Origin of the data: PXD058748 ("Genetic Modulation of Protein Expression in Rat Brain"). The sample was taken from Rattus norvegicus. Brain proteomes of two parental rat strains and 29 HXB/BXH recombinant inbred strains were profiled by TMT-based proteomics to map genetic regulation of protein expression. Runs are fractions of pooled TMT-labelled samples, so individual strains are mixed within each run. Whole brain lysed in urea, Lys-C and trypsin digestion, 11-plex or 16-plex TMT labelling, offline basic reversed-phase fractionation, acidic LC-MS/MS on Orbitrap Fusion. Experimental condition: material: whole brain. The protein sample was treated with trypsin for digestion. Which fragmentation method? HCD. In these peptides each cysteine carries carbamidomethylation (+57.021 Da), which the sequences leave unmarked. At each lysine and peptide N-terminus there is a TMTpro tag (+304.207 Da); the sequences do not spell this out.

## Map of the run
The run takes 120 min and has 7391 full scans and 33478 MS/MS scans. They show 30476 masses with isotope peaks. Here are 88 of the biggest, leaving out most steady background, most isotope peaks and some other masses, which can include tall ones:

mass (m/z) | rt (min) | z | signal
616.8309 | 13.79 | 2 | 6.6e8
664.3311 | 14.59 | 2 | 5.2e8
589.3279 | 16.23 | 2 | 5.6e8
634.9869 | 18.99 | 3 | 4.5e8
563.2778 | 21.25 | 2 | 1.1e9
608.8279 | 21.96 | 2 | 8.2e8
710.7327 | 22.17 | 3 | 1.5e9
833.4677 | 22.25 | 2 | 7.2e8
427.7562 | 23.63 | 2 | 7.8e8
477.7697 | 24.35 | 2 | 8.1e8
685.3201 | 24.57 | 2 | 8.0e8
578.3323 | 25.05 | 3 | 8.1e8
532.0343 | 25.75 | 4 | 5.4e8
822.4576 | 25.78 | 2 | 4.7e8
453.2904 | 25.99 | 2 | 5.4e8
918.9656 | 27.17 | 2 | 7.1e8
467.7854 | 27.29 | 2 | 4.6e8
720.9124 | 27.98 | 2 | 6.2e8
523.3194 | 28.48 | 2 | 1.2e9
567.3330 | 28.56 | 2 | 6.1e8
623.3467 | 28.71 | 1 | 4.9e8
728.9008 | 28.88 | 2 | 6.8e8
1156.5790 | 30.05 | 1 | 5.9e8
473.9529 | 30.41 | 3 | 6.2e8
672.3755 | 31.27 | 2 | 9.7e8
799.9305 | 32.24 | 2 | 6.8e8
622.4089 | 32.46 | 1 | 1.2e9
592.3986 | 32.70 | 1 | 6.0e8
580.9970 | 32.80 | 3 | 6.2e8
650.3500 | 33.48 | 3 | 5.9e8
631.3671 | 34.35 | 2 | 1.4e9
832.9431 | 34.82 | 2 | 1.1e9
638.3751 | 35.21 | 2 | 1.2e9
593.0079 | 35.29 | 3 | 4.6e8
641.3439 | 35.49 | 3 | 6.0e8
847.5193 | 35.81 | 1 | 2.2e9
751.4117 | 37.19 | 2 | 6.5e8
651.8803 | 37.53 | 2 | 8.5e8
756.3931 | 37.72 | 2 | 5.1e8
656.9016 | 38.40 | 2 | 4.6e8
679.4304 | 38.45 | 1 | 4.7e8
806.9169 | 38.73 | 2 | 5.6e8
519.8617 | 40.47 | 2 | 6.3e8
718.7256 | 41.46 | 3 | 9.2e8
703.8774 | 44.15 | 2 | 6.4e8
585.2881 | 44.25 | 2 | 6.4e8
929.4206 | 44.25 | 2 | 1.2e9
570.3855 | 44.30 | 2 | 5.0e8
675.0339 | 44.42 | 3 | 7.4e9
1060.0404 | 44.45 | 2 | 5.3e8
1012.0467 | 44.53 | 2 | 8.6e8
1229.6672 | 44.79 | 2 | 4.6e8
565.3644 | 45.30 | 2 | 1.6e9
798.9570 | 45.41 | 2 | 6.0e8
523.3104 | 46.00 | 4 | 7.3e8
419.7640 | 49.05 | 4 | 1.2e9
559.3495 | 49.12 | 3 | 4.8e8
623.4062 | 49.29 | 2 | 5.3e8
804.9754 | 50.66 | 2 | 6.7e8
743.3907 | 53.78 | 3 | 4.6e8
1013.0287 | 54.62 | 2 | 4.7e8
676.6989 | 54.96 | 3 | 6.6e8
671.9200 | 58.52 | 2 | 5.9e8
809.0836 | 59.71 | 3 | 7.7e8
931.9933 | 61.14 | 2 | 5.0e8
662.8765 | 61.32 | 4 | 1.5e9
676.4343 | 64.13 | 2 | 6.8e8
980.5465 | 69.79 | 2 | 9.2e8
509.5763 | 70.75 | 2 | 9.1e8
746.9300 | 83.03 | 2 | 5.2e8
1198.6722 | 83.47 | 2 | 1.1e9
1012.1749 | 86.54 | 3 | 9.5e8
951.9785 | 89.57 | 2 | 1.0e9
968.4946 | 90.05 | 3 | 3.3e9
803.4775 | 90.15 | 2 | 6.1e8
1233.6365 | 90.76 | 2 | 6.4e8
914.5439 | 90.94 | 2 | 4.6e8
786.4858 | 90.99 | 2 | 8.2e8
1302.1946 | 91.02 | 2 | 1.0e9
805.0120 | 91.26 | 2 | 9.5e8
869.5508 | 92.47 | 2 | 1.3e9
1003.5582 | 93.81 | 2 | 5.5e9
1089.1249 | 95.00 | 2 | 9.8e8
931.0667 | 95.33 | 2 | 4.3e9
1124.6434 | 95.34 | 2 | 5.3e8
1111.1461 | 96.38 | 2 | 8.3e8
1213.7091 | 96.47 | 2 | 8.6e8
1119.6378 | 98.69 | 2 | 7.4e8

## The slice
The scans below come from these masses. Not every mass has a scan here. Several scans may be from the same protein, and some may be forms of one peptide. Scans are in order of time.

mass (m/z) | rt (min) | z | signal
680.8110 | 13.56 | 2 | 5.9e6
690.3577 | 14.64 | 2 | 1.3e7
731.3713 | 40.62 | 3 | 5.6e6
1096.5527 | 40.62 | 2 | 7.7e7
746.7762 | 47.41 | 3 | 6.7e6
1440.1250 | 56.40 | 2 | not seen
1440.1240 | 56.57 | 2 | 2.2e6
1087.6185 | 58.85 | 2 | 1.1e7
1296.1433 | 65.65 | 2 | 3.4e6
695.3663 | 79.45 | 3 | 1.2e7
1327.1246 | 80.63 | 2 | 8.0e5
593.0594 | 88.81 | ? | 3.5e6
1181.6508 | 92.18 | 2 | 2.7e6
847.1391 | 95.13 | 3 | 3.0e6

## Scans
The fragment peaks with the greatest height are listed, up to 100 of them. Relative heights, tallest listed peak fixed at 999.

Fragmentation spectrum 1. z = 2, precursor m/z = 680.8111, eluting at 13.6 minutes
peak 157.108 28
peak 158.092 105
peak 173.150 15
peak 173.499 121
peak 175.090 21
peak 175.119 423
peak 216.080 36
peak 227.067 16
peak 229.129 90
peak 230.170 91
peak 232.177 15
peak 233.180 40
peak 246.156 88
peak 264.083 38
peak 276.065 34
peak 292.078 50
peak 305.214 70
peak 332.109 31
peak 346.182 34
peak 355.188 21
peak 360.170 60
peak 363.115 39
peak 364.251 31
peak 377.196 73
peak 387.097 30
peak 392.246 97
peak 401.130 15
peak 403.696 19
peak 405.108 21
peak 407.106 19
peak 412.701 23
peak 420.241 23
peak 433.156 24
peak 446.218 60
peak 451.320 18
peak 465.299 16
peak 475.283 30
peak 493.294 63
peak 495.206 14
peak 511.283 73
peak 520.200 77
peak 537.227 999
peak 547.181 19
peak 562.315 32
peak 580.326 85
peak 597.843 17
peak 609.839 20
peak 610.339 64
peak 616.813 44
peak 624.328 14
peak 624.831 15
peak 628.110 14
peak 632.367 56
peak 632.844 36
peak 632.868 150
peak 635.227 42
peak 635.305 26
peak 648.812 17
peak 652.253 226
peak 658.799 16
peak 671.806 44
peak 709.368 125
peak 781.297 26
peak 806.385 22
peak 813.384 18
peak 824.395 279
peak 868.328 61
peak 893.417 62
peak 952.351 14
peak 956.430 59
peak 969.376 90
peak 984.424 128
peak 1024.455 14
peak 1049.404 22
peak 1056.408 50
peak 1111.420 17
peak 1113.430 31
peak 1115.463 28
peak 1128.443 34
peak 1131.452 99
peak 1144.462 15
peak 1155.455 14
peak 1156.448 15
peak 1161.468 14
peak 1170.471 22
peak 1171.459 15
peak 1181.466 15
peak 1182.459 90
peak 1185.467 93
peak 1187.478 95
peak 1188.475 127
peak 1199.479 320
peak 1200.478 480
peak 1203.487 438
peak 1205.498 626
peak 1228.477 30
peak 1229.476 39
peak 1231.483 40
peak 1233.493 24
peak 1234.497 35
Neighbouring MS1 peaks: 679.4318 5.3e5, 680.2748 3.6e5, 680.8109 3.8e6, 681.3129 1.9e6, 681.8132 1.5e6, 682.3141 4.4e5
Suggested sequence: STSEDCMAR, probability 0.99
Protein: Vitamin D-binding protein (Gc, P04276)
Fragment ions:
157.11	y1-H2O
158.09	y1-NH3
175.12	y1
229.13	y2-NH3
246.16	y2
264.08	int CM-CO
276.07	int DC
292.08	int CM
305.21	whole tag
332.11	int SED
360.17	y3-NH3
363.12	int CMA
364.25	a1
377.20	y3
387.10	int EDC-H2O
392.25	b1
405.11	int EDC
407.11	int DCM
433.16	int TSED
465.30	a2
475.28	b2-H2O
493.29	b2
520.20	y4-NH3
537.23	y4
562.32	b3-H2O
580.33	b3
635.23	y5-NH3
652.25	y5
671.81	prec-H2O++
709.37	b4
781.30	y6
806.39	b5-H2O
824.40	b5
868.33	y7
952.35	y8-NH3
956.43	a6
969.38	y8
984.42	b6
1115.46	b7

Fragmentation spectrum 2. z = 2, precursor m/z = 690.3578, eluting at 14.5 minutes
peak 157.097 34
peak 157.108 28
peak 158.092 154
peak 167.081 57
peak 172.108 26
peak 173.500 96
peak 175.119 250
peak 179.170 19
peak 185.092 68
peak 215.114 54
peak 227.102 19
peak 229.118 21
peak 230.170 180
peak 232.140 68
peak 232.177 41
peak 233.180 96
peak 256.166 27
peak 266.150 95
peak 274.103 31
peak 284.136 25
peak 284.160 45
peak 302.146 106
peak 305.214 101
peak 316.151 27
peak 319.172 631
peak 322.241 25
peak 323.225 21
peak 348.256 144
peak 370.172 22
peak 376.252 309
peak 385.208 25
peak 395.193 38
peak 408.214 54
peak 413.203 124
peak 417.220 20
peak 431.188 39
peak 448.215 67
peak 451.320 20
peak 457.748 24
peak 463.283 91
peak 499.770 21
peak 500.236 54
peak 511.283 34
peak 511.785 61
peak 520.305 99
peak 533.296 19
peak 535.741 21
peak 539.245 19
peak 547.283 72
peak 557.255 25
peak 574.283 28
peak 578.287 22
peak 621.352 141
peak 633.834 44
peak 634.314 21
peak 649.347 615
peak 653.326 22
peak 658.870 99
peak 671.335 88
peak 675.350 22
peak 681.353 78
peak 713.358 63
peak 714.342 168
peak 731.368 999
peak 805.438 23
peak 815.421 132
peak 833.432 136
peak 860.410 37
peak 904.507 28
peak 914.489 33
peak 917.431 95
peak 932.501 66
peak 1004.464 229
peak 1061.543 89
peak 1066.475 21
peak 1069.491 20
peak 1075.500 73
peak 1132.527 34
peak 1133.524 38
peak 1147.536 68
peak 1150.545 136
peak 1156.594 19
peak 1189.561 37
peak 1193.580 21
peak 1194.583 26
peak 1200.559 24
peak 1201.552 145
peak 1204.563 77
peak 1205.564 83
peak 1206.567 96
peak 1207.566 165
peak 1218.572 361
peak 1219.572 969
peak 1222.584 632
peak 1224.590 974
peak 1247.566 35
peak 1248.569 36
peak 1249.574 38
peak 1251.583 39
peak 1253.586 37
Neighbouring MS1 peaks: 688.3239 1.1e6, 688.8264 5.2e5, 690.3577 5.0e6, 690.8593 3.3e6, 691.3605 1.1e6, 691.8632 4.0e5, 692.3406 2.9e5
Suggested sequence: ASGEPSVESGR, probability 0.99
Protein: Dihydropyrimidinase-related protein 2 (Dpysl2, A0A8I6ANE0)
Fragment ions:
157.10	int PS-CO
157.11	y1-H2O
158.09	y1-NH3
167.08	int PS-H2O
175.12	y1
185.09	int PS
215.11	y2-NH3
227.10	int EP
229.12	int VE
232.14	y2
266.15	int PSV-H2O
274.10	int SGE
284.16	int PSV
302.15	y3-NH3
305.21	whole tag
316.15	int SVE
319.17	y3
348.26	a1
376.25	b1
413.20	int EPSV
431.19	y4-NH3
448.22	y4
463.28	b2
500.24	int PSVES
520.31	b3
547.28	y5
557.26	int PSVESG
621.35	a4
634.31	y6
649.35	b4
681.35	prec-H2O++
713.36	y7-H2O
714.34	y7-NH3
731.37	y7
805.44	a6
815.42	b6-H2O
833.43	b6
860.41	y8
904.51	a7
914.49	b7-H2O
917.43	y9
932.50	b7
1004.46	y10
1061.54	b8

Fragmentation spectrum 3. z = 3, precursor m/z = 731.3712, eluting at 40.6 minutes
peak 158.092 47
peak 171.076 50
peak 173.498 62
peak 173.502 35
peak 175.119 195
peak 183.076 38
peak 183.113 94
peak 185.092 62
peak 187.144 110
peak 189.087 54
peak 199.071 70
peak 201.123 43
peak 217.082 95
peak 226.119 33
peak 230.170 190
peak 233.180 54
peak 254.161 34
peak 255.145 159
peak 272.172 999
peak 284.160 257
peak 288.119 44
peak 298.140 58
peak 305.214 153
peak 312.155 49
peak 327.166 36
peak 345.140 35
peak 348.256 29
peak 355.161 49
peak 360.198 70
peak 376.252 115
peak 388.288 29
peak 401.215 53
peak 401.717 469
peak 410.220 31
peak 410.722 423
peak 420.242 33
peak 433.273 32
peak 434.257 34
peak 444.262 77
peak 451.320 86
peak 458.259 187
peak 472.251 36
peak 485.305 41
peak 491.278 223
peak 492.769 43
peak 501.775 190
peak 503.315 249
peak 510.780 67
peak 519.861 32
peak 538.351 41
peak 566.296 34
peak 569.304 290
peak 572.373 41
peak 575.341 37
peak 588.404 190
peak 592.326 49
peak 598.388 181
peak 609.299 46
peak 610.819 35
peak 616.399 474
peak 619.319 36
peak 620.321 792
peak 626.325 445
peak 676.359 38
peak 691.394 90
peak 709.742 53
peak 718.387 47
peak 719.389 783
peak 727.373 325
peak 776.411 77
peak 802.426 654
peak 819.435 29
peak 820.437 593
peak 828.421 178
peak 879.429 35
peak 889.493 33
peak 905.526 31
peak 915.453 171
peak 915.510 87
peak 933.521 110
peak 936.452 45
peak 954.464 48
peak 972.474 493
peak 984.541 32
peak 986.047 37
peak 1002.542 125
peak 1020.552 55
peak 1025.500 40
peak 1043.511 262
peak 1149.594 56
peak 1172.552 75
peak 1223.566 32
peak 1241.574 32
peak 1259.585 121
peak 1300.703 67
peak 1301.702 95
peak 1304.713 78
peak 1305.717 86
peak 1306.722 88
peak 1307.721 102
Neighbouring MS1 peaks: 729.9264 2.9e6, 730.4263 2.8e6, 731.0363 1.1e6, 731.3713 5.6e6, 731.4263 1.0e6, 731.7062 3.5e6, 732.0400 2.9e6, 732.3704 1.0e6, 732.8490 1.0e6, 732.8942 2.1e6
Suggested sequence: ADEVTLSEAGSTTGPAEPR, probability 0.99
Protein: Paralemmin-1 (Palm, Q920Q0)
Fragment ions:
158.09	y1-NH3
171.08	int ST-H2O
175.12	y1
183.11	int VT-H2O
189.09	int ST
199.07	int SE-H2O
201.12	int VT
217.08	int SE
226.12	int GPA
254.16	y2-H2O
255.15	y2-NH3
272.17	y2
288.12	int SEA
298.14	int PAE
305.21	whole tag
327.17	int TGPA
345.14	int SEAG
348.26	a1
355.16	int GPAE
376.25	b1
401.22	y3
472.25	y4
491.28	b2
569.30	y5
592.33	a3
609.30	y6-NH3
620.32	b3
626.33	y6
691.39	a4
719.39	b4
727.37	y7
802.43	b5-H2O
820.44	b5
828.42	y8
905.53	a6
915.45	y9
915.51	b6-H2O
933.52	b6
954.46	y10-H2O
972.47	y10
1002.54	b7-H2O
1020.55	b7
1025.50	y11-H2O
1043.51	y11
1149.59	b8
1172.55	y12
1241.57	y13-H2O
1259.59	y13

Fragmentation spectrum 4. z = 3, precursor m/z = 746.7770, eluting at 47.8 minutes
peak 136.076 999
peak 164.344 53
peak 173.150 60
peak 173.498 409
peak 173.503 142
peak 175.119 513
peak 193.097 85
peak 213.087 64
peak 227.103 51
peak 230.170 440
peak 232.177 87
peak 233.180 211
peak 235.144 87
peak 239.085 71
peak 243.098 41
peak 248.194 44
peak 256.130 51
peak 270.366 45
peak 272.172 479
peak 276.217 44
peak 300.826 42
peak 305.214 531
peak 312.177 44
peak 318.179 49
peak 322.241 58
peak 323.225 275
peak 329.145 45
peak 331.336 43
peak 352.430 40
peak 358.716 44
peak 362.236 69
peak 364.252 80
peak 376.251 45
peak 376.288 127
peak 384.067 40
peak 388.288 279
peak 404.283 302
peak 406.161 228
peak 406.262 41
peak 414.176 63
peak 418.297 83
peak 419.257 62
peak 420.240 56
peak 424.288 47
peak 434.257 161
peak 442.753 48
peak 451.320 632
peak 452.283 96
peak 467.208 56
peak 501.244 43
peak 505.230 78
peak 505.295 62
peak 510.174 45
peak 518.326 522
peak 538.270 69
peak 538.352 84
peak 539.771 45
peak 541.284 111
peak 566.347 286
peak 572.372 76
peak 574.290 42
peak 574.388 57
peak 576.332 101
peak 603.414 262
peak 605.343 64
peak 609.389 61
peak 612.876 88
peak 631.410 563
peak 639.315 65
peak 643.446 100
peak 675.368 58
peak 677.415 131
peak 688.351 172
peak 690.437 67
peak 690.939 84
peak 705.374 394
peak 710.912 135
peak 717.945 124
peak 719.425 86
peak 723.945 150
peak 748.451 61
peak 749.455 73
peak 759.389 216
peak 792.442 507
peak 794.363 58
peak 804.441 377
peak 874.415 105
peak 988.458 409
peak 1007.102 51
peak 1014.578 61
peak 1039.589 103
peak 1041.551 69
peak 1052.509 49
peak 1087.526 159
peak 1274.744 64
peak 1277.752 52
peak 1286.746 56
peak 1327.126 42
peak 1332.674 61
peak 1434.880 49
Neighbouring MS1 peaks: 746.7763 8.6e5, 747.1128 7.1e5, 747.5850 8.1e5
Suggested sequence: EAAEVPIKPEDK, probability 0.99
Protein: Solute carrier family 39 member 10 (Slc39a10, D4A517)
Fragment ions:
305.21	whole tag
406.26	a1
434.26	b1
451.32	y1
505.30	b2
566.35	y2
576.33	b3
612.88	y5++
643.45	int PIK
705.37	b4
717.95	y7++
723.95	b8++
792.44	y4
804.44	b5
1014.58	b7
1434.88	y7

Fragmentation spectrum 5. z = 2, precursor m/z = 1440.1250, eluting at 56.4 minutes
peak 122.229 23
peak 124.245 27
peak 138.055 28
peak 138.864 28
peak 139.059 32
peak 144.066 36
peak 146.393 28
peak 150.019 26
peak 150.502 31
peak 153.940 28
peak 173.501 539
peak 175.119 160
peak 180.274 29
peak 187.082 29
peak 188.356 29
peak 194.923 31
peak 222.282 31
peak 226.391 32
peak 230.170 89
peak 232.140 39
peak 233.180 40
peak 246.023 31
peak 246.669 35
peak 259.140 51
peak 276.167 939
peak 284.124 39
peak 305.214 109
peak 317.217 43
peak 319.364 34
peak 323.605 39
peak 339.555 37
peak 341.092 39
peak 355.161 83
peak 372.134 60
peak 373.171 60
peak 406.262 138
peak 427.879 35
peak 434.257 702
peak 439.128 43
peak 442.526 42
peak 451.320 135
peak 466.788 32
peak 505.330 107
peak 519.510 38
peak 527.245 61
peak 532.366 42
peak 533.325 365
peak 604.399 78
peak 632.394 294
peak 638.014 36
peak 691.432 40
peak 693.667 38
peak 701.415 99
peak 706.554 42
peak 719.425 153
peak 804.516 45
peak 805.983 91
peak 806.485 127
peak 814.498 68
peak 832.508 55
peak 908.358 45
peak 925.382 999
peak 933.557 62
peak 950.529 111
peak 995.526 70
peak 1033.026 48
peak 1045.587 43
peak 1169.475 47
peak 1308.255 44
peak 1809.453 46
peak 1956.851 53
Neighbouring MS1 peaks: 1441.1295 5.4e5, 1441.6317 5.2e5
Suggested sequence: EVVSLTEECCAEGADPNCYDTR, probability 0.90
Protein: Vitamin D-binding protein (Gc, P04276)
Fragment ions:
175.12	y1
259.14	y2-NH3
276.17	y2
284.12	int ADP
305.21	whole tag
372.13	int PNC
406.26	a1
434.26	b1
439.13	int CYD
505.33	a2
533.33	b2
604.40	a3
632.39	b3
691.43	a4
701.42	b4-H2O
719.43	b4
804.52	a5
814.50	b5-H2O
832.51	b5
908.36	y7-NH3
925.38	y7
933.56	b6

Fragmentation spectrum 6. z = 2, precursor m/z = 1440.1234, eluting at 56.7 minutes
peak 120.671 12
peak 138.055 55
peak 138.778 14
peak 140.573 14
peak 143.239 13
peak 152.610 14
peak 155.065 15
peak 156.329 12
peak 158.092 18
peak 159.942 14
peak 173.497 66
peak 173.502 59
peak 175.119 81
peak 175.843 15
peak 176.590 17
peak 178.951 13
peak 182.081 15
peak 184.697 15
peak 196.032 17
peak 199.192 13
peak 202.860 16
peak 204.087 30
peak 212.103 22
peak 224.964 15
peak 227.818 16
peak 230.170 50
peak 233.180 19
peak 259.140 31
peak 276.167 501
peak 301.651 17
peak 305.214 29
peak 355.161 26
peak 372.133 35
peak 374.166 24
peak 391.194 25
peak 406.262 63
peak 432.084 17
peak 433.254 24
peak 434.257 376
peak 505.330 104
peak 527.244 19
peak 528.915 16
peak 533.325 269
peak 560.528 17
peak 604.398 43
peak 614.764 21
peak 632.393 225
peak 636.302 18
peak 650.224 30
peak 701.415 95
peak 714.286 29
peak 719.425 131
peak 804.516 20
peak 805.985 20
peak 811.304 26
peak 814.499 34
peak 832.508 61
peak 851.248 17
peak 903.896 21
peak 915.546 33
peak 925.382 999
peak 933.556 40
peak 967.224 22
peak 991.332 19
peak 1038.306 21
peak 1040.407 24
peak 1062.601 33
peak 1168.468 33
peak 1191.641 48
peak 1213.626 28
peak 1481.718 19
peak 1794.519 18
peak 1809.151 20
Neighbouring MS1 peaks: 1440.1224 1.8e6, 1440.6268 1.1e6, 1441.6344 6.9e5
Same precursor as scan 5 and at about the same time. Shared peaks include that scan's b2, b3, b4, b5, b6, y1, y2 and y7.
Suggested sequence: EVVSLTEECCAEGADPNCYDTR, probability 0.99
Protein: Vitamin D-binding protein (Gc, P04276)
Fragment ions:
158.09	y1-NH3
175.12	y1
212.10	int PN
259.14	y2-NH3
276.17	y2
305.21	whole tag
372.13	int PNC
374.17	y3-NH3
391.19	y3
406.26	a1
434.26	b1
505.33	a2
533.33	b2
604.40	a3
632.39	b3
650.22	int PNCYD
701.42	b4-H2O
714.29	y5
719.43	b4
804.52	a5
811.30	y6-NH3
814.50	b5-H2O
832.51	b5
915.55	b6-H2O
925.38	y7
933.56	b6
1040.41	y8
1062.60	b7
1168.47	y10
1191.64	b8

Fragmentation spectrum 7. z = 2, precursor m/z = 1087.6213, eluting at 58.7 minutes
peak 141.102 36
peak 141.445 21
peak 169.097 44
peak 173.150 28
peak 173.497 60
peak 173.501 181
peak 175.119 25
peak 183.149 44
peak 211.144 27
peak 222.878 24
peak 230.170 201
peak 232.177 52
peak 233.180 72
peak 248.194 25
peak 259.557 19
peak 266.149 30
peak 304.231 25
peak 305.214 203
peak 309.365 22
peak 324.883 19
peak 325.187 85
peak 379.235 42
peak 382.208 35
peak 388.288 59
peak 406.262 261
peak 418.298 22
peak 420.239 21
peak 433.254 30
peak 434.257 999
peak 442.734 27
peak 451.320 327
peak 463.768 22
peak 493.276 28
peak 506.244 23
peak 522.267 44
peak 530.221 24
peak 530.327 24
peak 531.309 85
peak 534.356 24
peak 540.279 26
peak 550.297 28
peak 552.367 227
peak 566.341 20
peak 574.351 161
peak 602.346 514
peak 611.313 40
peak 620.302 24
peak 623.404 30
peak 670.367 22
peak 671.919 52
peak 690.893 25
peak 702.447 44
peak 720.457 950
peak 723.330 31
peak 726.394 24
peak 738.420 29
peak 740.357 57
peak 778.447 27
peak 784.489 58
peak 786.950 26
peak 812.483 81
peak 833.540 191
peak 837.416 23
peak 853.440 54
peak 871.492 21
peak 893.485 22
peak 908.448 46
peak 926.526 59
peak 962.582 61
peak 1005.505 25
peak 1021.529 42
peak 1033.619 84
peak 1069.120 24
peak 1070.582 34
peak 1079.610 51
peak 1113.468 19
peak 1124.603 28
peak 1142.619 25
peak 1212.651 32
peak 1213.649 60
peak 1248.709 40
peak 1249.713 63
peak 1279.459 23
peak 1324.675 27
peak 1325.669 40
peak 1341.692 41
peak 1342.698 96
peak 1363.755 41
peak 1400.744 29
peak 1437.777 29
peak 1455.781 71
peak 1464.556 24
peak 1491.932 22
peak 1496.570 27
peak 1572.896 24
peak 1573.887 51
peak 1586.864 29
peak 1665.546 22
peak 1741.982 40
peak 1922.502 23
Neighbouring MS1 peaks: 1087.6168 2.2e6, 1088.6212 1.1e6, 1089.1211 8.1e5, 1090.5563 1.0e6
Suggested sequence: EPAPLNGSAAELPATK, probability 0.99
Protein: Paralemmin-1 (Palm, Q920Q0)
Fragment ions:
141.10	int PA-CO
169.10	int PA
183.15	int PL-CO
211.14	int PL
266.15	int PAP
305.21	whole tag
325.19	int PLN
379.24	int PAPL
382.21	int PLNG
406.26	a1
434.26	b1
451.32	y1
493.28	int PAPLN
531.31	b2
534.36	y2-H2O
540.28	int PLNGSA
550.30	int PAPLNG
552.37	y2
574.35	a3
602.35	b3
623.40	y3
702.45	y4-H2O
720.46	y4
738.42	y12++
784.49	a5
786.95	y13++
812.48	b5
833.54	y5
926.53	b6
962.58	y6
1033.62	y7
1070.58	b8
1212.65	b10
1248.71	y10
1324.68	b11-NH3
1325.67	b11-NH3 13C
1341.69	b11
1572.90	y13

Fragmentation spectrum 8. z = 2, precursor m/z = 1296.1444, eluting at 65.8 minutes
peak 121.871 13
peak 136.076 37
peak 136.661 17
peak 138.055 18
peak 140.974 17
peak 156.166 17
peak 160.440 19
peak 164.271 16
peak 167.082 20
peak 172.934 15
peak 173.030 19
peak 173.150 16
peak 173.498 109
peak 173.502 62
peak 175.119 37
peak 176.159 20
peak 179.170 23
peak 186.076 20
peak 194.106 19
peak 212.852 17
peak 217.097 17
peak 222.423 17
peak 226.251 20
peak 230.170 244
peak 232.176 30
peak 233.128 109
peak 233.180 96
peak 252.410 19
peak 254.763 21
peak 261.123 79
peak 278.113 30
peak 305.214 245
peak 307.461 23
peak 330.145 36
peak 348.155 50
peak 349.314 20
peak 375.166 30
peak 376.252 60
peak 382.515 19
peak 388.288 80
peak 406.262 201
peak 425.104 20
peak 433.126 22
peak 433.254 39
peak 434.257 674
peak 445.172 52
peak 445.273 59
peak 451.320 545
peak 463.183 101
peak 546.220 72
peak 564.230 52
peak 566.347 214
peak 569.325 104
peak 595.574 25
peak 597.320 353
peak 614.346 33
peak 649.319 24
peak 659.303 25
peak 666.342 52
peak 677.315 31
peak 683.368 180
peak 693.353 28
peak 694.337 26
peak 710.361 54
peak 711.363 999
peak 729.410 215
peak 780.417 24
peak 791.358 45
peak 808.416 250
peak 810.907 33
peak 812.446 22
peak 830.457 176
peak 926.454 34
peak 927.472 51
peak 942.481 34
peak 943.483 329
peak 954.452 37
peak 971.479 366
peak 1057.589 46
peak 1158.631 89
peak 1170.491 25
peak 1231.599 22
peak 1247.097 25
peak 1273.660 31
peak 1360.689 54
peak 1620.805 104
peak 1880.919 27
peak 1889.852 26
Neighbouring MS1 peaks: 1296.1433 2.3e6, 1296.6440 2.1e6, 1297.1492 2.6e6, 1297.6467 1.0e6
Suggested sequence: EYNPYPYSDTINTYDK, probability 0.99
Protein: Cytoplasmic linker associated protein 1 (Clasp1, F1LNQ9)
Fragment ions:
136.08	imm. Y
233.13	int PY-CO
261.12	int PY
278.11	int YN
305.21	whole tag
330.15	int PYS-H2O
348.16	int PYS
375.17	int YNP
406.26	a1
434.26	b1
451.32	y1
463.18	int PYSD
564.23	int PYSDT
566.35	y2
569.33	a2
597.32	b2
677.32	int PYSDTI
683.37	a3
693.35	b3-H2O
694.34	b3-NH3
711.36	b3
729.41	y3
780.42	a4
808.42	b4
810.91	y11++
812.45	y4-H2O
830.46	y4
927.47	y5-NH3
943.48	a5
954.45	b5-NH3
971.48	b5
1057.59	y6
1158.63	y7
1231.60	b7
1273.66	y8
1360.69	y9
1620.81	y11
1880.92	y13

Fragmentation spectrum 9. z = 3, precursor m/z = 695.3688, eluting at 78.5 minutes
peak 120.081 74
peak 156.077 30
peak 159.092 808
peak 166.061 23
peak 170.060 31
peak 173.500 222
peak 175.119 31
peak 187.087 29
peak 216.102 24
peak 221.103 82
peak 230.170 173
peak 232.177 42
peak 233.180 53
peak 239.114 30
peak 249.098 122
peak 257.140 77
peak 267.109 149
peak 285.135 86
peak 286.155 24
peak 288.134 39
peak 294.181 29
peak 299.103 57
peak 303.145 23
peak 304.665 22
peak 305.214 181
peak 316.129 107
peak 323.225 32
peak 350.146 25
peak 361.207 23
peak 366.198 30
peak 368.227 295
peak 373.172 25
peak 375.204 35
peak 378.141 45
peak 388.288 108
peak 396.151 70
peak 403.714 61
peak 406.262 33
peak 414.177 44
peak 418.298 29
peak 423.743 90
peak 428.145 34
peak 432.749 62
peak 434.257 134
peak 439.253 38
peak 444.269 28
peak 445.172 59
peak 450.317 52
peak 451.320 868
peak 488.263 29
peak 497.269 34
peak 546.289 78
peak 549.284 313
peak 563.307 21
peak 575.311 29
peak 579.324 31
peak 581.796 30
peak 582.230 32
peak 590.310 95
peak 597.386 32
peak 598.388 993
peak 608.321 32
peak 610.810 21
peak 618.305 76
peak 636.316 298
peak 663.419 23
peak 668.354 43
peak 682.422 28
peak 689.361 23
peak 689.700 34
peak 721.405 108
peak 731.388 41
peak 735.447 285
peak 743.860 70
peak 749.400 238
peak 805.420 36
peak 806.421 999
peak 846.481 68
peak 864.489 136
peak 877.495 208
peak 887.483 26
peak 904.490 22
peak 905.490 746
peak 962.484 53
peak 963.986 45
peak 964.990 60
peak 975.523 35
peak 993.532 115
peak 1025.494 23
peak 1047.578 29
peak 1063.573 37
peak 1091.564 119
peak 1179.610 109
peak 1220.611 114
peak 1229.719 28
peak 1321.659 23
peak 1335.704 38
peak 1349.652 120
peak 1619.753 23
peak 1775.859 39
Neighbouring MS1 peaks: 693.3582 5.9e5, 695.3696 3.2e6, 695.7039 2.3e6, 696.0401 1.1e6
Suggested sequence: EDSLGVWEEHFK, probability 0.99
Protein: Cytoplasmic linker associated protein 1 (Clasp1, F1LNQ9)
Fragment ions:
120.08	imm. F
159.09	imm. W
239.11	int EH-CO
249.10	int EH-H2O
257.14	int HF-CO
267.11	int EH
285.14	int HF
286.16	int VW
288.13	int WE-CO
305.21	whole tag
316.13	int WE
368.23	y3++
373.17	int DSLG
378.14	int EEH-H2O
396.15	int EEH
406.26	a1
414.18	int EHF
423.74	y4-H2O++
432.75	y4++
434.26	b1
445.17	int WEE
451.32	y1
488.26	y5-H2O++
497.27	y5++
549.28	b2
581.80	y6-NH3++
582.23	int WEEH
590.31	y6++
598.39	y2
608.32	a3
618.31	b3-H2O
636.32	b3
668.35	y8++
689.36	prec-H2O+++
689.70	prec-NH3+++
721.41	a4
731.39	b4-H2O
735.45	y3
743.86	b10++
749.40	b4
806.42	b5
846.48	y4-H2O
864.49	y4
877.50	a6
887.48	b6-H2O
905.49	b6
975.52	y5-H2O
993.53	y5
1063.57	a7
1091.56	b7
1179.61	y6
1220.61	b8
1321.66	a9
1335.70	y8
1349.65	b9

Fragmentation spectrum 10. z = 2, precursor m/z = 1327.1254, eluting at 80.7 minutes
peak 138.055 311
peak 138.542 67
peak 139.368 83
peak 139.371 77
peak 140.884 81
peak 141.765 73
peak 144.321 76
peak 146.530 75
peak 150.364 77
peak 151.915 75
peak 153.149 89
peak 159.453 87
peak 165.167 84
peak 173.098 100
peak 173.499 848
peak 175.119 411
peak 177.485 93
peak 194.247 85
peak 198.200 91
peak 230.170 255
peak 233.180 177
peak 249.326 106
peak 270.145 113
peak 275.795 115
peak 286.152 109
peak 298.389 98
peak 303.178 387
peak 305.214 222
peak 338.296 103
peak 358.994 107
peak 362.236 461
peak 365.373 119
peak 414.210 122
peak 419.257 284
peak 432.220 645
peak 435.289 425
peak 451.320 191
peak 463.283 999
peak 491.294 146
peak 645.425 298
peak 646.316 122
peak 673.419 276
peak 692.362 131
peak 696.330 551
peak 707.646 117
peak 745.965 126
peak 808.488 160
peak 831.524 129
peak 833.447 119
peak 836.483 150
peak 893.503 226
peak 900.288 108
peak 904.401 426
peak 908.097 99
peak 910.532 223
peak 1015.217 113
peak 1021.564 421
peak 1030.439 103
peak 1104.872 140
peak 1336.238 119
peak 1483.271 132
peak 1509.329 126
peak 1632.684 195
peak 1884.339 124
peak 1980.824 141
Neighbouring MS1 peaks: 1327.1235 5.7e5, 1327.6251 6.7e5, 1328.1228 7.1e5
Suggested sequence: GTPLYGQPSWWGDEEVDEQR, probability 0.99
Protein: Centrosomal protein 170 (Cep170, A0A0G2K315)
Fragment ions:
175.12	y1
286.15	y2-NH3
303.18	y2
305.21	whole tag
362.24	b1
414.21	y3-H2O
432.22	y3
435.29	a2
463.28	b2
645.43	a4
646.32	y5
673.42	b4
808.49	a5
836.48	b5
893.50	b6
904.40	y7
1021.56	b7
1632.68	y13
1980.82	y16

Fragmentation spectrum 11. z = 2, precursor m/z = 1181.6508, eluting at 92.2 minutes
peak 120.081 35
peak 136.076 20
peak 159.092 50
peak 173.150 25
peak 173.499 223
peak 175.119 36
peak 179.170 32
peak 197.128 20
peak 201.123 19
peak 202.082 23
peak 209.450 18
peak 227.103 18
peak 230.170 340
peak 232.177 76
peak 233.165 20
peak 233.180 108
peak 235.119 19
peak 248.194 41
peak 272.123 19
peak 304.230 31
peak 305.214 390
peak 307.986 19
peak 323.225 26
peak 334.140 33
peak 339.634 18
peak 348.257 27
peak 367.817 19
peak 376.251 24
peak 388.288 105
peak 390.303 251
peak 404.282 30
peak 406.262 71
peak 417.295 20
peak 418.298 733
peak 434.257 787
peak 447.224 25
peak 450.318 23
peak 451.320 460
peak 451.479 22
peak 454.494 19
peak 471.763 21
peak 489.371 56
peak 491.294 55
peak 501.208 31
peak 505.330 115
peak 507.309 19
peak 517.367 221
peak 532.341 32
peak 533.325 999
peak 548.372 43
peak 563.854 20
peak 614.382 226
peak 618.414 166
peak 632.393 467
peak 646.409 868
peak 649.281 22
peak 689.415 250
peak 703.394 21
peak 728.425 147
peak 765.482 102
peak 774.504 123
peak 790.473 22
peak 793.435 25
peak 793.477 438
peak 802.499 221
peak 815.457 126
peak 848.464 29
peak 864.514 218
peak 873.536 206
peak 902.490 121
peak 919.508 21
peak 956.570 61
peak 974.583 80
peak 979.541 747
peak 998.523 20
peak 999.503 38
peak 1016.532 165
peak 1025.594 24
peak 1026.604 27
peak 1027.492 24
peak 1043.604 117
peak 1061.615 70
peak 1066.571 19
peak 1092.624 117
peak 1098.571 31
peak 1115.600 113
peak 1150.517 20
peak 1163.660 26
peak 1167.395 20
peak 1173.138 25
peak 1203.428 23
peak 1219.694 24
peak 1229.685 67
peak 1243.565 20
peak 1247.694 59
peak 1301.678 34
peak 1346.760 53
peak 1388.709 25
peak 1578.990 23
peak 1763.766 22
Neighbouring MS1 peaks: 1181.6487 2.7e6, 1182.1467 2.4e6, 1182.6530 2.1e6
Suggested sequence: LVDGLATSWVNSSNYK, probability 0.99
Protein: Cytoplasmic linker associated protein 1 (Clasp1, F1LNQ9)
Fragment ions:
136.08	imm. Y
159.09	imm. W
272.12	int VDG
305.21	whole tag
390.30	a1
418.30	b1
451.32	y1
489.37	a2
517.37	b2
614.38	y2
632.39	b3
689.42	b4
728.43	y3
774.50	a5
802.50	b5
815.46	y4
873.54	b6
902.49	y5
956.57	b7-H2O
974.58	b7
998.52	y6-H2O
999.50	y6-NH3
1016.53	y6
1043.60	b8-H2O
1061.62	b8
1098.57	y7-NH3
1115.60	y7
1173.14	prec-NH3++
1219.69	a9
1229.69	b9-H2O
1247.69	b9
1301.68	y8
1346.76	b10
1388.71	y9

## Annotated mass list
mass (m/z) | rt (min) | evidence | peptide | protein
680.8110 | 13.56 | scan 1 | STSEDCMAR | Gc
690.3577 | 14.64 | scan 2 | ASGEPSVESGR | Dpysl2
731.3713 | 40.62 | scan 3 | ADEVTLSEAGSTTGPAEPR | Palm
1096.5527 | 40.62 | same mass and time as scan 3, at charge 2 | ADEVTLSEAGSTTGPAEPR | Palm
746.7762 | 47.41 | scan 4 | EAAEVPIKPEDK | Slc39a10
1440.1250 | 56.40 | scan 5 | EVVSLTEECCAEGADPNCYDTR | Gc
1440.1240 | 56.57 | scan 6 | EVVSLTEECCAEGADPNCYDTR | Gc
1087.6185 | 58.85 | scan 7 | EPAPLNGSAAELPATK | Palm
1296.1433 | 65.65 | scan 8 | EYNPYPYSDTINTYDK | Clasp1
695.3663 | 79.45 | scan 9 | EDSLGVWEEHFK | Clasp1
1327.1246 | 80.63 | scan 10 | GTPLYGQPSWWGDEEVDEQR | Cep170
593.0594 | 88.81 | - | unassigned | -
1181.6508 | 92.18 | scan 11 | LVDGLATSWVNSSNYK | Clasp1
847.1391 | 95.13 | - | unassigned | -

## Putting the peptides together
- Scans 1, 5 and 6: 2 peptides of Vitamin D-binding protein (Gc, P04276). These scans cover residues 66-87 and 268-276 of its 476 residues.
- Scans 3 and 7: 2 peptides of Paralemmin-1 (Palm, Q920Q0). These scans cover residues 238-256 and 338-353 of its 383 residues.
- Scans 8, 9 and 11: 3 peptides of Cytoplasmic linker associated protein 1 (Clasp1, F1LNQ9). These scans cover residues 50-65, 1303-1318 and 1374-1385 of its 1578 residues.